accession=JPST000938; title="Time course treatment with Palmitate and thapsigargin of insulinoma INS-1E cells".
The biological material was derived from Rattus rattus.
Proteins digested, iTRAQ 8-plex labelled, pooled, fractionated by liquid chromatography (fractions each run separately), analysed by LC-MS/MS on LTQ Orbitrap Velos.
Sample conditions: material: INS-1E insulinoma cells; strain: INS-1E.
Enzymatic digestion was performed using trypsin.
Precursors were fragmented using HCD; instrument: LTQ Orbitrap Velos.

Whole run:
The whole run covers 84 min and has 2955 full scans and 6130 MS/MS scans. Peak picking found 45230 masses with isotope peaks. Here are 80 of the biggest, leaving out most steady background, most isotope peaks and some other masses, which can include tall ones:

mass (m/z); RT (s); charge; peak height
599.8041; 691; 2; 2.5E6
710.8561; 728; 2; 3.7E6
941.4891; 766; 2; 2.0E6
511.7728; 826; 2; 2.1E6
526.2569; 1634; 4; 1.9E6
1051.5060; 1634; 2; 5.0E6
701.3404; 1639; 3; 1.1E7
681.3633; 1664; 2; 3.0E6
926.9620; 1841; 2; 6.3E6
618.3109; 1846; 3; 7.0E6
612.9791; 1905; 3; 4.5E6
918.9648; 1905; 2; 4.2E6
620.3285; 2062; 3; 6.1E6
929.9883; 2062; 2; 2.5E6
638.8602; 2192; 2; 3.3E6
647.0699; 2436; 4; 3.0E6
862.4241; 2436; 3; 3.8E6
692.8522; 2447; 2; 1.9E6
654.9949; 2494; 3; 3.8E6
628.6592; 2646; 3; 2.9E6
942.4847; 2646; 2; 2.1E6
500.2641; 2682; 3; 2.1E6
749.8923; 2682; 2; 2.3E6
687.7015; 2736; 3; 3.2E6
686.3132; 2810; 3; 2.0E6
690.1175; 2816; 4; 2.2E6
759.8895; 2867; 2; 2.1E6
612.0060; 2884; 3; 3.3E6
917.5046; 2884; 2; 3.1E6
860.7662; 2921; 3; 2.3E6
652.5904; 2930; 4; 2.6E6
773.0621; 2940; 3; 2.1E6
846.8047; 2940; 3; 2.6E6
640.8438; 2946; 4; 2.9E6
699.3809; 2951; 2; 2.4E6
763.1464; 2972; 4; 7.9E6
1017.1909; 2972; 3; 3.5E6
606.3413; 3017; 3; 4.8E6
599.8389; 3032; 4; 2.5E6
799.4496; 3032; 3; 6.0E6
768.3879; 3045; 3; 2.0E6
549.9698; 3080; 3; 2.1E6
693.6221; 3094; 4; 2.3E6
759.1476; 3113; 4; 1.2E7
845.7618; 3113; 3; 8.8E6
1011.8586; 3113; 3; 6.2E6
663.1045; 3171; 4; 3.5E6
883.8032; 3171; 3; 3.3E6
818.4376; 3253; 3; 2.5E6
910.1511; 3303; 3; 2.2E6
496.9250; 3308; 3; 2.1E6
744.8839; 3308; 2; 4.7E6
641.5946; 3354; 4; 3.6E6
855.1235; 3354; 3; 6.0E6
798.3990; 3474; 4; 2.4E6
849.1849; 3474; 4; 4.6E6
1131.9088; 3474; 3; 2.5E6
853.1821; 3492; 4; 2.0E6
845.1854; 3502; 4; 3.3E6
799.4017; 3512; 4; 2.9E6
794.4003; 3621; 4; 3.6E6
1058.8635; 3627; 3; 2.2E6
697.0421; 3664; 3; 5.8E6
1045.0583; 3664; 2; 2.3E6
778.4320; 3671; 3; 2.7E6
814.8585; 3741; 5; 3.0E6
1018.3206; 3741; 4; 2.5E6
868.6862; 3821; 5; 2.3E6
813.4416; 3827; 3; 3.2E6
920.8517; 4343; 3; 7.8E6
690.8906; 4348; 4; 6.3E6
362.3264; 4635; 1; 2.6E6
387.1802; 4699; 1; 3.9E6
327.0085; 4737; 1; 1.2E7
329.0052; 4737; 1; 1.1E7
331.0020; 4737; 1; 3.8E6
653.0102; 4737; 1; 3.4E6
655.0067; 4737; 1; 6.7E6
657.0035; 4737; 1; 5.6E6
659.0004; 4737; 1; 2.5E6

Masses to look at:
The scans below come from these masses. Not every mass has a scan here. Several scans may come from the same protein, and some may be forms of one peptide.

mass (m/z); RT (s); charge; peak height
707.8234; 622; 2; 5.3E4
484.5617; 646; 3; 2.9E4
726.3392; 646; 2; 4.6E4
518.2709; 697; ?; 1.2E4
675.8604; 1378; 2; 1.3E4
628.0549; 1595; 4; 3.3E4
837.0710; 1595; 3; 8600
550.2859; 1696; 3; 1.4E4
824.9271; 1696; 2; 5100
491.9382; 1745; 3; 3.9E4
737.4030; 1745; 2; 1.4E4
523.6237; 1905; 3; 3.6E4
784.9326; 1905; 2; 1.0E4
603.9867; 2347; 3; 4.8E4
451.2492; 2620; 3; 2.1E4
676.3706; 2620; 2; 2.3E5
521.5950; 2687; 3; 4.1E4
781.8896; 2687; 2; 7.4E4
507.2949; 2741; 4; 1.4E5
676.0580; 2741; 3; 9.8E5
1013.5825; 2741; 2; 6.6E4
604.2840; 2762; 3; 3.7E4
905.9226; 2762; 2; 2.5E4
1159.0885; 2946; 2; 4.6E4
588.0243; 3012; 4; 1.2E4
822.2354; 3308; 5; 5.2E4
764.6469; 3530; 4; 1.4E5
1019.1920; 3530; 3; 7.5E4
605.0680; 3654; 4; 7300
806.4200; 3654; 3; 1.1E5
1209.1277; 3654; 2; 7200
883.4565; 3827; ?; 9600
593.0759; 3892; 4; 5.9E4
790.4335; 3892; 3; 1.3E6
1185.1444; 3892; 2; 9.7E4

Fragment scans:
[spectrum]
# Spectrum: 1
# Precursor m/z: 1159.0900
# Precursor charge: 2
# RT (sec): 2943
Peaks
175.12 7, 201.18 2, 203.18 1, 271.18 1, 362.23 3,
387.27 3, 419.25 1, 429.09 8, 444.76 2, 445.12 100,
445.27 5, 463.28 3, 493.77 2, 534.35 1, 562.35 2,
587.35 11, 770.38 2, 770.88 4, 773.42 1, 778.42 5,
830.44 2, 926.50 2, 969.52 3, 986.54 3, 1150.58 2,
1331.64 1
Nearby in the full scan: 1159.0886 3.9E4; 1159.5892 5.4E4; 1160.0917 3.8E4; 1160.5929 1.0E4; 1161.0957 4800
Ions assigned: 175.12 y1 | 387.27 y3 | 587.35 y5 | 773.42 y7 | 986.54 y9 | 493.77 y9(2+) | 770.38 y14(2+) | 362.23 b1 | 463.28 b2 | 562.35 b3 | 778.42 b5 | 1331.64 b10 | 271.18 y2-NH3 | 969.52 y9-NH3 | 445.27 b2-H2O | 534.35 a3 | 1150.58 prec-NH3(2+) | 770.88 y14(2+) 13C
Match: (+304.21)-GTVTDFSGFDGRADAEVLR (99%)

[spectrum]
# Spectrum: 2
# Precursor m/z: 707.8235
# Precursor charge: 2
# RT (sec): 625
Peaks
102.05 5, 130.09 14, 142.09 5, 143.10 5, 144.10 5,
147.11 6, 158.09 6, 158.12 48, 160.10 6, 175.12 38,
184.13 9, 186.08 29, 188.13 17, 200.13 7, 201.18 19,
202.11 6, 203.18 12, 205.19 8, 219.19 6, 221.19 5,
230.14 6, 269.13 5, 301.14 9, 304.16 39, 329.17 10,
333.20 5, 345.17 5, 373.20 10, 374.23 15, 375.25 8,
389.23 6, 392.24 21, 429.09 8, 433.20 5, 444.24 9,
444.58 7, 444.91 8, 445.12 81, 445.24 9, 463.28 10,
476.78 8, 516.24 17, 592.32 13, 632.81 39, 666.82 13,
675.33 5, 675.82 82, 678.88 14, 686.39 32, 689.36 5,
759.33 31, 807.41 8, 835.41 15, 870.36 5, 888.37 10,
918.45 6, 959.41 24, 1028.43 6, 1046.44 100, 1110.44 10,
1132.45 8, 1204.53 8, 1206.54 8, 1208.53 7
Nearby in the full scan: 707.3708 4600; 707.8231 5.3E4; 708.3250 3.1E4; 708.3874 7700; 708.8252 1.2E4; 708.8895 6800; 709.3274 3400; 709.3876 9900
Ions assigned: 175.12 y1 | 304.16 y2 | 433.20 y3 | 392.24 b1 | 463.28 b2 | 592.32 b3 | 835.41 b6 | 158.09 y1-NH3 | 516.24 y4-CH4SO | 759.33 y7-CH4SO | 888.37 y8-CH4SO | 959.41 y9-CH4SO | 918.45 b7-CH4SO | 807.41 a6 | 675.82 prec-CH4SO(2+) | 102.05 imm(E)
Match: (+304.21)-SAEGGEM(+15.99)EER (90%)

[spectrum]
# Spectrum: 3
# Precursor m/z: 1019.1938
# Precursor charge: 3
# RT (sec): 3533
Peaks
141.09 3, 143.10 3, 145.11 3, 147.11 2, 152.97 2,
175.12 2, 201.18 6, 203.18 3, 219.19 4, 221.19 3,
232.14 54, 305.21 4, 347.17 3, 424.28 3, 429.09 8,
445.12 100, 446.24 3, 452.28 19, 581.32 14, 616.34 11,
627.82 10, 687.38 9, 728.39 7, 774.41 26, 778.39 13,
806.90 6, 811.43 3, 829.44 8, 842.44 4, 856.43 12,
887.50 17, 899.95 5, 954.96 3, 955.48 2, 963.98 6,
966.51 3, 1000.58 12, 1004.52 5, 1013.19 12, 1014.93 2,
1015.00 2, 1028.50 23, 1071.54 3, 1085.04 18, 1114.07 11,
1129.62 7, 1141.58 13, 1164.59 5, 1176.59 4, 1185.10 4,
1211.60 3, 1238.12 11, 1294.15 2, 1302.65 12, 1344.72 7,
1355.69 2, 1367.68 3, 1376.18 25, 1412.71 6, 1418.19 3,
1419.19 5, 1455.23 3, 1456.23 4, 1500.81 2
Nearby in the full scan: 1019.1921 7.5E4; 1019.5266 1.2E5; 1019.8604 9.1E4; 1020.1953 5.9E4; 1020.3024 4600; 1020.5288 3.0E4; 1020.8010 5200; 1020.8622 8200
Ions assigned: 175.12 y1 | 232.14 y2 | 347.17 y3 | 446.24 y4 | 616.34 y6 | 687.38 y7 | 774.41 y8 | 887.50 y9 | 1000.58 y10 | 1129.62 y11 | 1344.72 y13 | 1500.81 y15 | 1114.07 y22(2+) | 1164.59 y23(2+) | 1238.12 y24(2+) | 1302.65 y25(2+) | 452.28 b1 | 581.32 b2 | 728.39 b3 | 829.44 b4 | 627.82 b8(2+) | 1355.69 b9 | 778.39 b11(2+) | 806.90 b12(2+) | 856.43 b13(2+) | 899.95 b14(2+) | 963.98 b15(2+) | 1028.50 b16(2+) | 1085.04 b17(2+) | 1141.58 b18(2+) | 1185.10 b19(2+) | 1412.71 b24(2+) | 842.44 y17-NH3(2+) | 811.43 b4-H2O | 954.96 b15-H2O(2+) | 1176.59 b19-NH3(2+) | 1211.60 b20-H2O(2+) | 424.28 a1 | 1013.19 prec-H2O(3+) | 305.21 whole tag | 955.48 b15-H2O(2+) 13C
Match: (+304.21)-FEFTPGRDTAEGVSQELISAGLVDGR (99%)

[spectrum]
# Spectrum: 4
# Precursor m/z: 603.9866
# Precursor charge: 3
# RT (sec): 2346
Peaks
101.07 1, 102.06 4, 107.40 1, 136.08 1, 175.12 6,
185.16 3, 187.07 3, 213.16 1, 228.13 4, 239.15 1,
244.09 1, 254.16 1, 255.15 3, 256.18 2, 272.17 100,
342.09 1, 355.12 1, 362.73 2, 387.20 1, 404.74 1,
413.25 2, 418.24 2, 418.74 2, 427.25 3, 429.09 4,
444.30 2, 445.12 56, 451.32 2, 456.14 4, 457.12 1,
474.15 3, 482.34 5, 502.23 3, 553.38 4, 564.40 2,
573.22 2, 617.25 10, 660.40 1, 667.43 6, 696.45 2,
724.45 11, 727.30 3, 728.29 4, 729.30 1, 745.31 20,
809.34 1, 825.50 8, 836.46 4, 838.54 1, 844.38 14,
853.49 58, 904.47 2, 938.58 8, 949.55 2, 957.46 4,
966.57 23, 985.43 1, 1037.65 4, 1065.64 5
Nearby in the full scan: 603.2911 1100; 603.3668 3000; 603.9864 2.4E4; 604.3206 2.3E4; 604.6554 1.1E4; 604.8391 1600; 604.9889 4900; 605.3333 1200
Ions assigned: 175.12 y1 | 272.17 y2 | 387.20 y3 | 502.23 y4 | 617.25 y5 | 745.31 y6 | 844.38 y7 | 957.46 y8 | 256.18 b2 | 482.34 b4 | 553.38 b5 | 667.43 b6 | 724.45 b7 | 362.73 b7(2+) | 853.49 b8 | 427.25 b8(2+) | 966.57 b9 | 1065.64 b10 | 254.16 y2-H2O | 255.15 y2-NH3 | 727.30 y6-H2O | 728.29 y6-NH3 | 239.15 b2-NH3 | 836.46 b8-NH3 | 418.24 b8-H2O(2+) | 418.74 b8-NH3(2+) | 949.55 b9-NH3 | 696.45 a7 | 825.50 a8 | 938.58 a9 | 1037.65 a10 | 185.16 int IV-CO | 187.07 int GE | 213.16 int IV | 228.13 int VQ | 244.09 int QD | 474.15 int QDDD | 101.07 imm(Q) | 102.06 imm(E) | 729.30 y6-NH3 13C
Match: VRILANGEIVQDDDPR (99%)

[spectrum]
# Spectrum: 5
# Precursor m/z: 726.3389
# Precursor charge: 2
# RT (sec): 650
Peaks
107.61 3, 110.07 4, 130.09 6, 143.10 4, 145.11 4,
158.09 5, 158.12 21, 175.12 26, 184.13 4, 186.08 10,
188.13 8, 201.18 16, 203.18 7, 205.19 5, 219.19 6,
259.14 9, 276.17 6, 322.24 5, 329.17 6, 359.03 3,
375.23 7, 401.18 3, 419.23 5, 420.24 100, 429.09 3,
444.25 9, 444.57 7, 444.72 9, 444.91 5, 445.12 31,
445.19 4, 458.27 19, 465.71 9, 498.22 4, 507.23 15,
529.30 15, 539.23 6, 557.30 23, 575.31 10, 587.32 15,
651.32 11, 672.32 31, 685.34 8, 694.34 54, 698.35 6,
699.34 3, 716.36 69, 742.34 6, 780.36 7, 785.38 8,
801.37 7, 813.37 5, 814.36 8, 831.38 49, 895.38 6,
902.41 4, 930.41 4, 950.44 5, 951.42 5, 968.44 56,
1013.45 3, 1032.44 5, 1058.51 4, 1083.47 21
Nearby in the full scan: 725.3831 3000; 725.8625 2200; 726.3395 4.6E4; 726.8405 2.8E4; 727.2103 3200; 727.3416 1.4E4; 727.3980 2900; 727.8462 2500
Ions assigned: 175.12 y1 | 276.17 y2 | 375.23 y3 | 651.32 y5 | 780.36 y6 | 895.38 y7 | 1032.44 y8 | 420.24 b1 | 557.30 b2 | 672.32 b3 | 801.37 b4 | 401.18 b4(2+) | 930.41 b5 | 465.71 b5(2+) | 539.23 b6(2+) | 158.09 y1-NH3 | 259.14 y2-NH3 | 458.27 y4-CH4SO | 587.32 y5-CH4SO | 716.36 y6-CH4SO | 831.38 y7-CH4SO | 968.44 y8-CH4SO | 1013.45 b6-CH4SO | 529.30 a2 | 902.41 a5 | 694.34 prec-CH4SO(2+) | 110.07 imm(H)
Match: (+304.21)-DHN(+0.98)EEM(+15.99)VTR (99%)

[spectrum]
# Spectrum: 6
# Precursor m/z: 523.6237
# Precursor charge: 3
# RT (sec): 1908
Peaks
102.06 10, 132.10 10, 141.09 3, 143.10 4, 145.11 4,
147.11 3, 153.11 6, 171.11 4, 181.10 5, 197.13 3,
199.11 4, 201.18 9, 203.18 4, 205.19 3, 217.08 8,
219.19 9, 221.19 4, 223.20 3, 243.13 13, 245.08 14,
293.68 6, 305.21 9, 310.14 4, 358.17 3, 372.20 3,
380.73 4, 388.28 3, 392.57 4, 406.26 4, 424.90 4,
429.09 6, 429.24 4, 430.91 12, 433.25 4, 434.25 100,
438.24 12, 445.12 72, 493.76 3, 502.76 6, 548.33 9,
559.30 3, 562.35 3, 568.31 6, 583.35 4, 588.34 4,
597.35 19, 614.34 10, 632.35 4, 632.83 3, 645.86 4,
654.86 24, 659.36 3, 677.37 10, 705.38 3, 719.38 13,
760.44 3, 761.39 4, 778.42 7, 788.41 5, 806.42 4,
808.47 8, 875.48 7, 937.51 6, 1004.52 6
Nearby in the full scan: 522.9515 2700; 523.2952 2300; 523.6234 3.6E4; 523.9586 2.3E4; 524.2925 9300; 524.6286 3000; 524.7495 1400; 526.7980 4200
Ions assigned: 132.10 y1 | 808.47 y4 | 937.51 y5 | 568.31 y7(2+) | 434.25 b1 | 632.35 b3 | 761.39 b4 | 597.35 b5(2+) | 654.86 b6(2+) | 719.38 b7(2+) | 243.13 y2-H2O | 358.17 y3-H2O | 559.30 y7-H2O(2+) | 614.34 b3-H2O | 588.34 b5-H2O(2+) | 645.86 b6-H2O(2+) | 406.26 a1 | 171.11 int PT-CO | 181.10 int PT-H2O | 199.11 int PT | 217.08 int DE-CO | 245.08 int DE | 548.33 int K(+304.21)D | 562.35 int EK(+304.21) | 659.36 int EK(+304.21)D-H2O | 677.37 int EK(+304.21)D | 760.44 int PTEK(+304.21) | 778.42 int TEK(+304.21)D | 806.42 int EK(+304.21)DE | 875.48 int PTEK(+304.21)D | 1004.52 int PTEK(+304.21)DE | 102.06 imm(E) | 305.21 whole tag
Match: (+304.21)-EPTEK(+304.21)DEL (99%)

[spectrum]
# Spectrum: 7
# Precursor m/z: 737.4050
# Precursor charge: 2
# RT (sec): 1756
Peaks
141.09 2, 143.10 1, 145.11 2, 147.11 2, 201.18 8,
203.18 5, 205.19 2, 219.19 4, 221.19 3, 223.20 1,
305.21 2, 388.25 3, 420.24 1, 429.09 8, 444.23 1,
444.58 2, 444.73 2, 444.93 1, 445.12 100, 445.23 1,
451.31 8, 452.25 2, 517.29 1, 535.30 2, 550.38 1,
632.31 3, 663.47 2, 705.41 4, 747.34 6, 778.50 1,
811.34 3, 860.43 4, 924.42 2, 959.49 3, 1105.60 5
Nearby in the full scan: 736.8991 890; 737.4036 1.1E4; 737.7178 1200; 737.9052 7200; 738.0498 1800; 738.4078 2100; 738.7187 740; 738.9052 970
Ions assigned: 451.31 y1 | 550.38 y2 | 663.47 y3 | 778.50 y4 | 452.25 b1 | 811.34 b4 | 924.42 b5 | 517.29 b2-CH4SO | 632.31 b3-CH4SO | 747.34 b4-CH4SO | 860.43 b5-CH4SO | 959.49 b6-CH4SO | 705.41 prec-CH4SO(2+) | 305.21 whole tag
Match: (+304.21)-M(+15.99)EDDLVK(+304.21) (90%)

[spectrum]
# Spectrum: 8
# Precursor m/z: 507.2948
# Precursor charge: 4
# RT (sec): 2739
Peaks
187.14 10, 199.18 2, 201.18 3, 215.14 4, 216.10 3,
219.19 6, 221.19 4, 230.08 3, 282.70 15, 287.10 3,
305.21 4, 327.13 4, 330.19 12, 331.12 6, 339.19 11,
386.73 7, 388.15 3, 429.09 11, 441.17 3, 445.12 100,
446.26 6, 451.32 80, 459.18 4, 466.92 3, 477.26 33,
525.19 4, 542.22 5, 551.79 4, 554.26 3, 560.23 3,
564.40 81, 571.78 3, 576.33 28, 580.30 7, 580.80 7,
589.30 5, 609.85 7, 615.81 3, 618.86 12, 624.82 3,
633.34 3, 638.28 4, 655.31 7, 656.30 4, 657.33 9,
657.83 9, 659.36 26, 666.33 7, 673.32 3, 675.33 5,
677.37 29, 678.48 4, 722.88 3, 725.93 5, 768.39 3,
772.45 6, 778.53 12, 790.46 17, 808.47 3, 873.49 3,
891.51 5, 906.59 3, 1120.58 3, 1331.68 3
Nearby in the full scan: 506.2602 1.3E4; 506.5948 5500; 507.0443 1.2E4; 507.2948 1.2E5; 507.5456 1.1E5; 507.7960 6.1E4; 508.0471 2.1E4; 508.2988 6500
Ions assigned: 451.32 y1 | 564.40 y2 | 282.70 y2(2+) | 778.53 y4 | 906.59 y6 | 618.86 y9(2+) | 725.93 y11(2+) | 477.26 b2 | 576.33 b3 | 677.37 b4 | 790.46 b5 | 891.51 b6 | 1120.58 b8 | 609.85 y9-H2O(2+) | 659.36 b4-H2O | 772.45 b5-H2O | 873.49 b6-H2O | 1331.68 b11-H2O | 187.14 int TI-CO | 215.14 int TI | 216.10 int TN | 230.08 int ND | 287.10 int NDG | 331.12 int TND | 388.15 int TNDG | 305.21 whole tag
Match: (+304.21)-GDVTITNDGATILK(+304.21) (99%)

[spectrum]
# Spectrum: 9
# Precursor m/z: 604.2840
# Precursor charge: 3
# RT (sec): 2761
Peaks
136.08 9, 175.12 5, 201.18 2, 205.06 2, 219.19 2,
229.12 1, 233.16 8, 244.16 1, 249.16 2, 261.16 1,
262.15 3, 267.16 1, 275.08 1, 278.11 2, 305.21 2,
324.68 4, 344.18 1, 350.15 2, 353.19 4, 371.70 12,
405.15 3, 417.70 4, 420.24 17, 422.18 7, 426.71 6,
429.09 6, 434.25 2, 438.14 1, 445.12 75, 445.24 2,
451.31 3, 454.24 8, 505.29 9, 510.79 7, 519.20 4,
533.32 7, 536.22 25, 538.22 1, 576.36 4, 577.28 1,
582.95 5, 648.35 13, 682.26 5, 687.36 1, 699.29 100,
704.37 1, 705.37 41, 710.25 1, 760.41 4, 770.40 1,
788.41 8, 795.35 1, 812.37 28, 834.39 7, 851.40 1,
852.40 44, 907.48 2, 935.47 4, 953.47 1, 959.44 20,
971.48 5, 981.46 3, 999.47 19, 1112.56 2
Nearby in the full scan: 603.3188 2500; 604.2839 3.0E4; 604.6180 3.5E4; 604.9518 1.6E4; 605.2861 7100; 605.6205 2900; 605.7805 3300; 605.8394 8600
Ions assigned: 175.12 y1 | 262.15 y2 | 422.18 y3 | 536.22 y4 | 699.29 y5 | 350.15 y5(2+) | 812.37 y6 | 959.44 y7 | 420.24 b1 | 533.32 b2 | 648.35 b3 | 705.37 b4 | 852.40 b5 | 999.47 b6 | 1112.56 b7 | 405.15 y3-NH3 | 519.20 y4-NH3 | 682.26 y5-NH3 | 795.35 y6-NH3 | 687.36 b4-H2O | 788.41 b5-CH4SO | 834.39 b5-H2O | 935.47 b6-CH4SO | 981.46 b6-H2O | 971.48 a6 | 582.95 prec-CH4SO(3+) | 205.06 int GM(+15.99) | 229.12 int LD | 233.16 int FI-CO | 261.16 int FI | 275.08 int NC(+57.02) | 278.11 int YN | 438.14 int YNC(+57.02) | 136.08 imm(Y) | 305.21 whole tag
Match: (+304.21)-DLDGM(+15.99)FIYNC(+57.02)SR (99%)

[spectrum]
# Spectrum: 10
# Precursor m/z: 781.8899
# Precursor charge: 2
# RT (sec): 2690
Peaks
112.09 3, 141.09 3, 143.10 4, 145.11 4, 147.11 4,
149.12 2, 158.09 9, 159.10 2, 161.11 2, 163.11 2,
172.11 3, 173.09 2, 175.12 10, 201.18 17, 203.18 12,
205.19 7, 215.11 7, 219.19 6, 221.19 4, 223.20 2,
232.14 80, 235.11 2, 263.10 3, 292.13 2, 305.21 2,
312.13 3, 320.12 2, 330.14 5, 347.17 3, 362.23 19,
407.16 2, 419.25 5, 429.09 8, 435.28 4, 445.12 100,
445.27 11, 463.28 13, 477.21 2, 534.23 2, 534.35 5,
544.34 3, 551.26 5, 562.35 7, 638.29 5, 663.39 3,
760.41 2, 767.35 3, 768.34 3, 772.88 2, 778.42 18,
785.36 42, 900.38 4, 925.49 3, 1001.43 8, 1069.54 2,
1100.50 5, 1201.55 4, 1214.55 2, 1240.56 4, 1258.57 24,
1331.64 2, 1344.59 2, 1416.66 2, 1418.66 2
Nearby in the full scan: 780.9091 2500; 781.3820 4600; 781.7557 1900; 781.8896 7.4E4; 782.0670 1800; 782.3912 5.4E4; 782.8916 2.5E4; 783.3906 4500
Relative to scan 1, this peptide measures about 754.40 Da lighter. Shared peaks include that scan's b1, b2, b3, b5, b10 and y1. Shifted by that mass: scan 1's y9 to 232.14 (y2 here).
Ions assigned: 175.12 y1 | 232.14 y2 | 347.17 y3 | 551.26 y5 | 638.29 y6 | 785.36 y7 | 900.38 y8 | 1001.43 y9 | 1100.50 y10 | 1201.55 y11 | 362.23 b1 | 463.28 b2 | 562.35 b3 | 663.39 b4 | 778.42 b5 | 925.49 b6 | 1069.54 b8 | 1331.64 b10 | 158.09 y1-NH3 | 215.11 y2-NH3 | 330.14 y3-NH3 | 477.21 y4-NH3 | 534.23 y5-NH3 | 767.35 y7-H2O | 768.34 y7-NH3 | 445.27 b2-H2O | 544.34 b3-H2O | 760.41 b5-H2O | 435.28 a2 | 534.35 a3 | 772.88 prec-H2O(2+) | 235.11 int FS | 263.10 int DF | 292.13 int FSG | 320.12 int GFD | 407.16 int DFSG | 112.09 imm(R-NH3) | 305.21 whole tag
Match: (+304.21)-GTVTDFSGFDGR (99%)

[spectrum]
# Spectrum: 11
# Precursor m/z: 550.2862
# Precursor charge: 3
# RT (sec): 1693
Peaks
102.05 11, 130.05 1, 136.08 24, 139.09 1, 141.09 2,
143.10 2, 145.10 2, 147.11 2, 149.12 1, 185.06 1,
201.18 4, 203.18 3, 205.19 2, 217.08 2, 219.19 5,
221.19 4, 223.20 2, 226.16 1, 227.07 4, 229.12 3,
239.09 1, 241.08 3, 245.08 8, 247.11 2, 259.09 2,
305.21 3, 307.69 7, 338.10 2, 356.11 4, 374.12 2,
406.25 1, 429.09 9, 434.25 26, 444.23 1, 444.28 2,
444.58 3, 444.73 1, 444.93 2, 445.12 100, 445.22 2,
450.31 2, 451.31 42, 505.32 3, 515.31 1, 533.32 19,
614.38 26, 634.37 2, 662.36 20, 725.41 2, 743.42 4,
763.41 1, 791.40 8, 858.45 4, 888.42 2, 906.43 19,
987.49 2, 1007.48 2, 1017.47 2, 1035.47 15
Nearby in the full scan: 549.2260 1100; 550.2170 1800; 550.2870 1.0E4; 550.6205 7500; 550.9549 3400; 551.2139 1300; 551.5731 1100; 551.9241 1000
Ions assigned: 451.31 y1 | 226.16 y1(2+) | 614.38 y2 | 307.69 y2(2+) | 743.42 y3 | 858.45 y4 | 987.49 y5 | 434.25 b1 | 533.32 b2 | 662.36 b3 | 791.40 b4 | 906.43 b5 | 1035.47 b6 | 725.41 y3-H2O | 515.31 b2-H2O | 888.42 b5-H2O | 1017.47 b6-H2O | 406.25 a1 | 505.32 a2 | 634.37 a3 | 763.41 a4 | 1007.48 a6 | 217.08 int ED-CO | 227.07 int ED-H2O | 229.12 int VE | 241.08 int EE-H2O | 245.08 int ED | 259.09 int EE | 356.11 int EED-H2O | 374.12 int EED | 102.05 imm(E) | 136.08 imm(Y) | 305.21 whole tag
Match: (+304.21)-EVEEDEYK(+304.21) (99%)

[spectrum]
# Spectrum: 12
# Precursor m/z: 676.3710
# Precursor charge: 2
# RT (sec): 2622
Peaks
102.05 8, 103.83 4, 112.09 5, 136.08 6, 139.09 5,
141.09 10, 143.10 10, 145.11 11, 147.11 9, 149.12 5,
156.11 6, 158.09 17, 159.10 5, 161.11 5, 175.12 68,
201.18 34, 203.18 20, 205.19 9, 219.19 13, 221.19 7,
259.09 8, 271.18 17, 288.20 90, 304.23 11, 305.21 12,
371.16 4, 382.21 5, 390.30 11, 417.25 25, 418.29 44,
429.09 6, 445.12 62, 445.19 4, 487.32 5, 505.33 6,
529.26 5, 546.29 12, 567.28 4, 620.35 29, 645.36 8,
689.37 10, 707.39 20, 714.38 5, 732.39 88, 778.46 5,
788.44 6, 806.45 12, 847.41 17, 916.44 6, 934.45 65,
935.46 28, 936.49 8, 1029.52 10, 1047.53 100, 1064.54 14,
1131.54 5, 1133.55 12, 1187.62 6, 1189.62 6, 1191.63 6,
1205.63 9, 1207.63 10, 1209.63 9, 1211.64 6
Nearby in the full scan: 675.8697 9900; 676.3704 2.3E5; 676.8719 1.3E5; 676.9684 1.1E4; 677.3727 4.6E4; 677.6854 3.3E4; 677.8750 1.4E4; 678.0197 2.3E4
Ions assigned: 175.12 y1 | 288.20 y2 | 417.25 y3 | 546.29 y4 | 645.36 y5 | 732.39 y6 | 847.41 y7 | 934.45 y8 | 418.29 b1 | 505.33 b2 | 620.35 b3 | 707.39 b4 | 806.45 b5 | 1064.54 b7 | 158.09 y1-NH3 | 271.18 y2-NH3 | 529.26 y4-NH3 | 714.38 y6-H2O | 916.44 y8-H2O | 487.32 b2-H2O | 689.37 b4-H2O | 788.44 b5-H2O | 390.30 a1 | 778.46 a5 | 259.09 int EE | 445.19 int SVEE | 102.05 imm(E) | 112.09 imm(R-NH3) | 305.21 whole tag | 935.46 y8 13C
Match: (+304.21)-LSDSVEELR (99%)

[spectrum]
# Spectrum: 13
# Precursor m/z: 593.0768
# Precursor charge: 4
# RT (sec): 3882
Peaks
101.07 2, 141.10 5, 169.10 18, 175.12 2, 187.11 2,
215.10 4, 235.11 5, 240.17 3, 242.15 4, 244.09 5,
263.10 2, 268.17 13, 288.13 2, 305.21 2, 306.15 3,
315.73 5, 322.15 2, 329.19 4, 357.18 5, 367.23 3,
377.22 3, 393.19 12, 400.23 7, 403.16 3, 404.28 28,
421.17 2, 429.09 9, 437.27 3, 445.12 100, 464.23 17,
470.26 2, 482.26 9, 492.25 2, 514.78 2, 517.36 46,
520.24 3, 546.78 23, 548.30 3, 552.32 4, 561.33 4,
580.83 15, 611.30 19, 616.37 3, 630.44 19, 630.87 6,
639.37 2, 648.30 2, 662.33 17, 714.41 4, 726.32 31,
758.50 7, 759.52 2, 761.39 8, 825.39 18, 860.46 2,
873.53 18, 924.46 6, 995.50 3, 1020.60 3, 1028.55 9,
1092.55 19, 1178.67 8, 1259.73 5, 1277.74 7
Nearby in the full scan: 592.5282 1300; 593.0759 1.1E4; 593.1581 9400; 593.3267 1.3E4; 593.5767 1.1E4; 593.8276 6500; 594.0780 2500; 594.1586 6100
Ions assigned: 175.12 y1 | 322.15 y2 | 393.19 y3 | 464.23 y4 | 611.30 y5 | 306.15 y5(2+) | 726.32 y6 | 825.39 y7 | 924.46 y8 | 995.50 y9 | 1092.55 y10 | 546.78 y10(2+) | 404.28 b1 | 517.36 b2 | 758.50 b4 | 873.53 b5 | 1020.60 b6 | 1178.67 b8 | 1277.74 b9 | 329.19 y3-CH4SO | 400.23 y4-CH4SO | 662.33 y6-CH4SO | 761.39 y7-CH4SO | 860.46 y8-CH4SO | 1028.55 y10-CH4SO | 514.78 y10-CH4SO(2+) | 1259.73 b9-H2O | 141.10 int PA-CO | 169.10 int PA | 187.11 int VD-CO | 215.10 int VD | 235.11 int DF-CO | 242.15 int LQ | 244.09 int QD | 263.10 int DF | 268.17 int VPA | 357.18 int LQD | 367.23 int VPAV | 421.17 int DFTG | 470.26 int ILQD | 482.26 int PAVVD | 101.07 imm(Q) | 305.21 whole tag | 759.52 b4 13C
Match: (+304.21)-VILQDFTGVPAVVDFAAM(+15.99)R (99%)

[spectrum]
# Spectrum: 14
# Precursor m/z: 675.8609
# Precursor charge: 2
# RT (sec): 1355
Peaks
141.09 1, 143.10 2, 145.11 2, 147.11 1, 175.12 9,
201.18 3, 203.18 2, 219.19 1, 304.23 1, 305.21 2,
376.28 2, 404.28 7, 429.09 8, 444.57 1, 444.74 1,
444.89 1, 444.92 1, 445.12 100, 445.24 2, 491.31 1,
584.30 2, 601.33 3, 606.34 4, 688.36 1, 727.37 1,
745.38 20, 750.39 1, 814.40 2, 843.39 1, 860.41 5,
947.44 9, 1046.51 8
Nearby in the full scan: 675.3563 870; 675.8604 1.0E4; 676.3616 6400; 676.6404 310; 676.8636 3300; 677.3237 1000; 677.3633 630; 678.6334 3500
Ions assigned: 175.12 y1 | 601.33 y5 | 688.36 y6 | 745.38 y7 | 860.41 y8 | 947.44 y9 | 404.28 b1 | 491.31 b2 | 606.34 b3 | 750.39 b5 | 584.30 y5-NH3 | 727.37 y7-H2O | 843.39 y8-NH3 | 376.28 a1 | 305.21 whole tag
Match: (+304.21)-VSN(+0.98)GSPSLER (99%)

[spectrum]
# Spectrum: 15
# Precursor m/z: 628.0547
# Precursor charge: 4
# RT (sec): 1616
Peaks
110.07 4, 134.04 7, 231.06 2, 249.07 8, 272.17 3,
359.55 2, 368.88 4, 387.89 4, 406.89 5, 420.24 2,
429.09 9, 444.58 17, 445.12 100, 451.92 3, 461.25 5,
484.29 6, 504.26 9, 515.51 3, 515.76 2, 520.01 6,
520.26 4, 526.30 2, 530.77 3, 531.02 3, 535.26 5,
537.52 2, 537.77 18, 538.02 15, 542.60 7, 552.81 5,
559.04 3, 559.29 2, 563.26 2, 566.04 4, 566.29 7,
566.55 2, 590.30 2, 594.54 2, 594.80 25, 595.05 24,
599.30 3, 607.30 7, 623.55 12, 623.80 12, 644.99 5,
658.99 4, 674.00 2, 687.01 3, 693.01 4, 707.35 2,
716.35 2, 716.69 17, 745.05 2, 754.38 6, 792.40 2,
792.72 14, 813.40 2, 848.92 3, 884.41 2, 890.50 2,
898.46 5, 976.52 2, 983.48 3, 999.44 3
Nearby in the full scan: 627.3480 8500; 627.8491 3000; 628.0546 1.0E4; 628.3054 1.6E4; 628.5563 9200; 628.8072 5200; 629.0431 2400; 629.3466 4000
Ions assigned: 134.04 y1 | 249.07 y2 | 884.41 y9 | 999.44 y10 | 658.99 y16(3+) | 420.24 b1 | 535.26 b2 | 484.29 b3(2+) | 552.81 b4(2+) | 368.88 b4(3+) | 387.89 b5(3+) | 406.89 b6(3+) | 461.25 b7(3+) | 504.26 b8(3+) | 542.60 b9(3+) | 848.92 b10(2+) | 566.29 b10(3+) | 898.46 b11(2+) | 599.30 b11(3+) | 644.99 b12(3+) | 674.00 b13(3+) | 693.01 b14(3+) | 716.69 b15(3+) | 754.38 b16(3+) | 792.72 b17(3+) | 231.06 y2-H2O | 623.55 prec-H2O(4+) | 623.80 prec-NH3(4+) | 110.07 imm(H)
Match: (+304.21)-DDK(+304.21)HGGYEN(+0.98)AVHSGALDD (95%)

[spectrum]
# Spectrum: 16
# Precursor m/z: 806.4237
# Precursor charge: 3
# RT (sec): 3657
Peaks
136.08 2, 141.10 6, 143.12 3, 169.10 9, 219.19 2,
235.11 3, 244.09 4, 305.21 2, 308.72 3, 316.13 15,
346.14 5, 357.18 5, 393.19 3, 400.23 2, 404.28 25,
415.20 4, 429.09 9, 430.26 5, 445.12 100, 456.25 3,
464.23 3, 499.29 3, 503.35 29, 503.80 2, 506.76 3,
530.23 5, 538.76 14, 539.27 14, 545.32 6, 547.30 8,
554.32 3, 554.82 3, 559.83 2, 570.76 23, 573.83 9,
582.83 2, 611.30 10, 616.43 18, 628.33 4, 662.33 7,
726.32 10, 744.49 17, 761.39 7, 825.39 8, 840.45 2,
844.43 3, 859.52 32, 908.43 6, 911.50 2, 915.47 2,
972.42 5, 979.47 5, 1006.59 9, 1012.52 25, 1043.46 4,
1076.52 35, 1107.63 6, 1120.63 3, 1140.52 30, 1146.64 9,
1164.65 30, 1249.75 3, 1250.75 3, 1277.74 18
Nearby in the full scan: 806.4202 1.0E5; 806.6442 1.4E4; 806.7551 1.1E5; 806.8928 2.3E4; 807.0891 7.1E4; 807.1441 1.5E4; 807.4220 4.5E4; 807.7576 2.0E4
Ions assigned: 393.19 y3 | 464.23 y4 | 611.30 y5 | 726.32 y6 | 825.39 y7 | 972.42 y8 | 1043.46 y9 | 1140.52 y10 | 570.76 y10(2+) | 404.28 b1 | 503.35 b2 | 616.43 b3 | 744.49 b4 | 859.52 b5 | 1006.59 b6 | 1107.63 b7 | 1164.65 b8 | 1277.74 b9 | 400.23 y4-CH4SO | 547.30 y5-CH4SO | 662.33 y6-CH4SO | 761.39 y7-CH4SO | 908.43 y8-CH4SO | 979.47 y9-CH4SO | 1076.52 y10-CH4SO | 538.76 y10-CH4SO(2+) | 1146.64 b8-H2O | 1249.75 a9 | 141.10 int PA-CO | 169.10 int PA | 244.09 int QD | 316.13 int PAM(+15.99) | 357.18 int LQD | 415.20 int PAM(+15.99)V | 456.25 int VLQD | 530.23 int PAM(+15.99)VD | 305.21 whole tag | 539.27 y10-CH4SO(2+) 13C | 1250.75 a9 13C
Match: (+304.21)-VVLQDFTGIPAM(+15.99)VDFAAM(+15.99)R (99%)

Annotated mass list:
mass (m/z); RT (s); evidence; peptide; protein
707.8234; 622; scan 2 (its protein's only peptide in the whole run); (+304.21)-SAEGGEM(+15.99)EER; Atp2b3 (rests on one peptide)
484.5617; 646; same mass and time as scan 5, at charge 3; (+304.21)-DHN(+0.98)EEM(+15.99)VTR; Chgb
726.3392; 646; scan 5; (+304.21)-DHN(+0.98)EEM(+15.99)VTR; Chgb
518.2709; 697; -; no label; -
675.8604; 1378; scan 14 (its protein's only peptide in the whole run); (+304.21)-VSN(+0.98)GSPSLER; Cdkn1b (rests on one peptide)
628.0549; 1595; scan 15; (+304.21)-DDK(+304.21)HGGYEN(+0.98)AVHSGALDD; Tcp1
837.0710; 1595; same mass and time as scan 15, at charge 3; (+304.21)-DDK(+304.21)HGGYEN(+0.98)AVHSGALDD; Tcp1
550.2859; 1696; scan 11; (+304.21)-EVEEDEYK(+304.21); Hsp90b1
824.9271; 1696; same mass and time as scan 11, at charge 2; (+304.21)-EVEEDEYK(+304.21); Hsp90b1
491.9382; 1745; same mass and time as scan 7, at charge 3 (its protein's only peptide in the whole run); (+304.21)-M(+15.99)EDDLVK(+304.21); Rrp1b (rests on one peptide)
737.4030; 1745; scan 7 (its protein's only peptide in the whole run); (+304.21)-M(+15.99)EDDLVK(+304.21); Rrp1b (rests on one peptide)
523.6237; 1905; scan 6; (+304.21)-EPTEK(+304.21)DEL; Hsp90b1
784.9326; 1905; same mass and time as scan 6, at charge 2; (+304.21)-EPTEK(+304.21)DEL; Hsp90b1
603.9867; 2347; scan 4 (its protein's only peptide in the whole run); VRILANGEIVQDDDPR; Fam241b (rests on one peptide)
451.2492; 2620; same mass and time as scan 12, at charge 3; (+304.21)-LSDSVEELR; Tomm34
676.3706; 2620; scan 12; (+304.21)-LSDSVEELR; Tomm34
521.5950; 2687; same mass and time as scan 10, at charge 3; (+304.21)-GTVTDFSGFDGR; Anxa5
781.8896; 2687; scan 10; (+304.21)-GTVTDFSGFDGR; Anxa5
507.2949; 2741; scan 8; (+304.21)-GDVTITNDGATILK(+304.21); Tcp1 (or a close relative)
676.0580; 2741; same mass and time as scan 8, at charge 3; (+304.21)-GDVTITNDGATILK(+304.21); Tcp1 (or a close relative)
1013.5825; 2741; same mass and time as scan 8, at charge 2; (+304.21)-GDVTITNDGATILK(+304.21); Tcp1 (or a close relative)
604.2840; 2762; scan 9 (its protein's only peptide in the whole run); (+304.21)-DLDGM(+15.99)FIYNC(+57.02)SR; Morc2 (rests on one peptide)
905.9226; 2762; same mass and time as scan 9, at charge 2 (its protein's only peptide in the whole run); (+304.21)-DLDGM(+15.99)FIYNC(+57.02)SR; Morc2 (rests on one peptide)
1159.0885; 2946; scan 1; (+304.21)-GTVTDFSGFDGRADAEVLR; Anxa5
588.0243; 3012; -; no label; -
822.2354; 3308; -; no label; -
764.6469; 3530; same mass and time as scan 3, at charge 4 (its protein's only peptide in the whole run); (+304.21)-FEFTPGRDTAEGVSQELISAGLVDGR; Oxsr1 (rests on one peptide)
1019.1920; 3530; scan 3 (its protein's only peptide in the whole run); (+304.21)-FEFTPGRDTAEGVSQELISAGLVDGR; Oxsr1 (rests on one peptide)
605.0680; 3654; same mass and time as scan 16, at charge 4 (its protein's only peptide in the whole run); (+304.21)-VVLQDFTGIPAM(+15.99)VDFAAM(+15.99)R; Ireb2 (rests on one peptide)
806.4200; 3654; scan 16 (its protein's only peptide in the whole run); (+304.21)-VVLQDFTGIPAM(+15.99)VDFAAM(+15.99)R; Ireb2 (rests on one peptide)
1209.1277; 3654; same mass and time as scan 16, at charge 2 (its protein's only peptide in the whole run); (+304.21)-VVLQDFTGIPAM(+15.99)VDFAAM(+15.99)R; Ireb2 (rests on one peptide)
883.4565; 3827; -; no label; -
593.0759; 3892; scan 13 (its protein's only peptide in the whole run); (+304.21)-VILQDFTGVPAVVDFAAM(+15.99)R; Aco1 (rests on one peptide)
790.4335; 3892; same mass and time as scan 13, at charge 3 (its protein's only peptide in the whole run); (+304.21)-VILQDFTGVPAVVDFAAM(+15.99)R; Aco1 (rests on one peptide)
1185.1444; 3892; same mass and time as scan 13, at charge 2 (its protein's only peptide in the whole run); (+304.21)-VILQDFTGVPAVVDFAAM(+15.99)R; Aco1 (rests on one peptide)

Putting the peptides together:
- Scans 1 and 10: 2 peptides of Annexin A5 (Anxa5, P14668, Rattus norvegicus). These scans cover residues 5-23 of its 319 residues.
- Scans 6 and 11: 2 peptides of Endoplasmin (Hsp90b1, Q66HD0, Rattus norvegicus). These scans cover residues 349-356 and 797-804 of its 804 residues.
- Scans 8 and 15: 2 peptides of T-complex protein 1 subunit alpha (Tcp1, P28480, Rattus norvegicus). These scans cover residues 50-63 and 539-556 of its 556 residues. 1 of the peptides could also come from a close relative.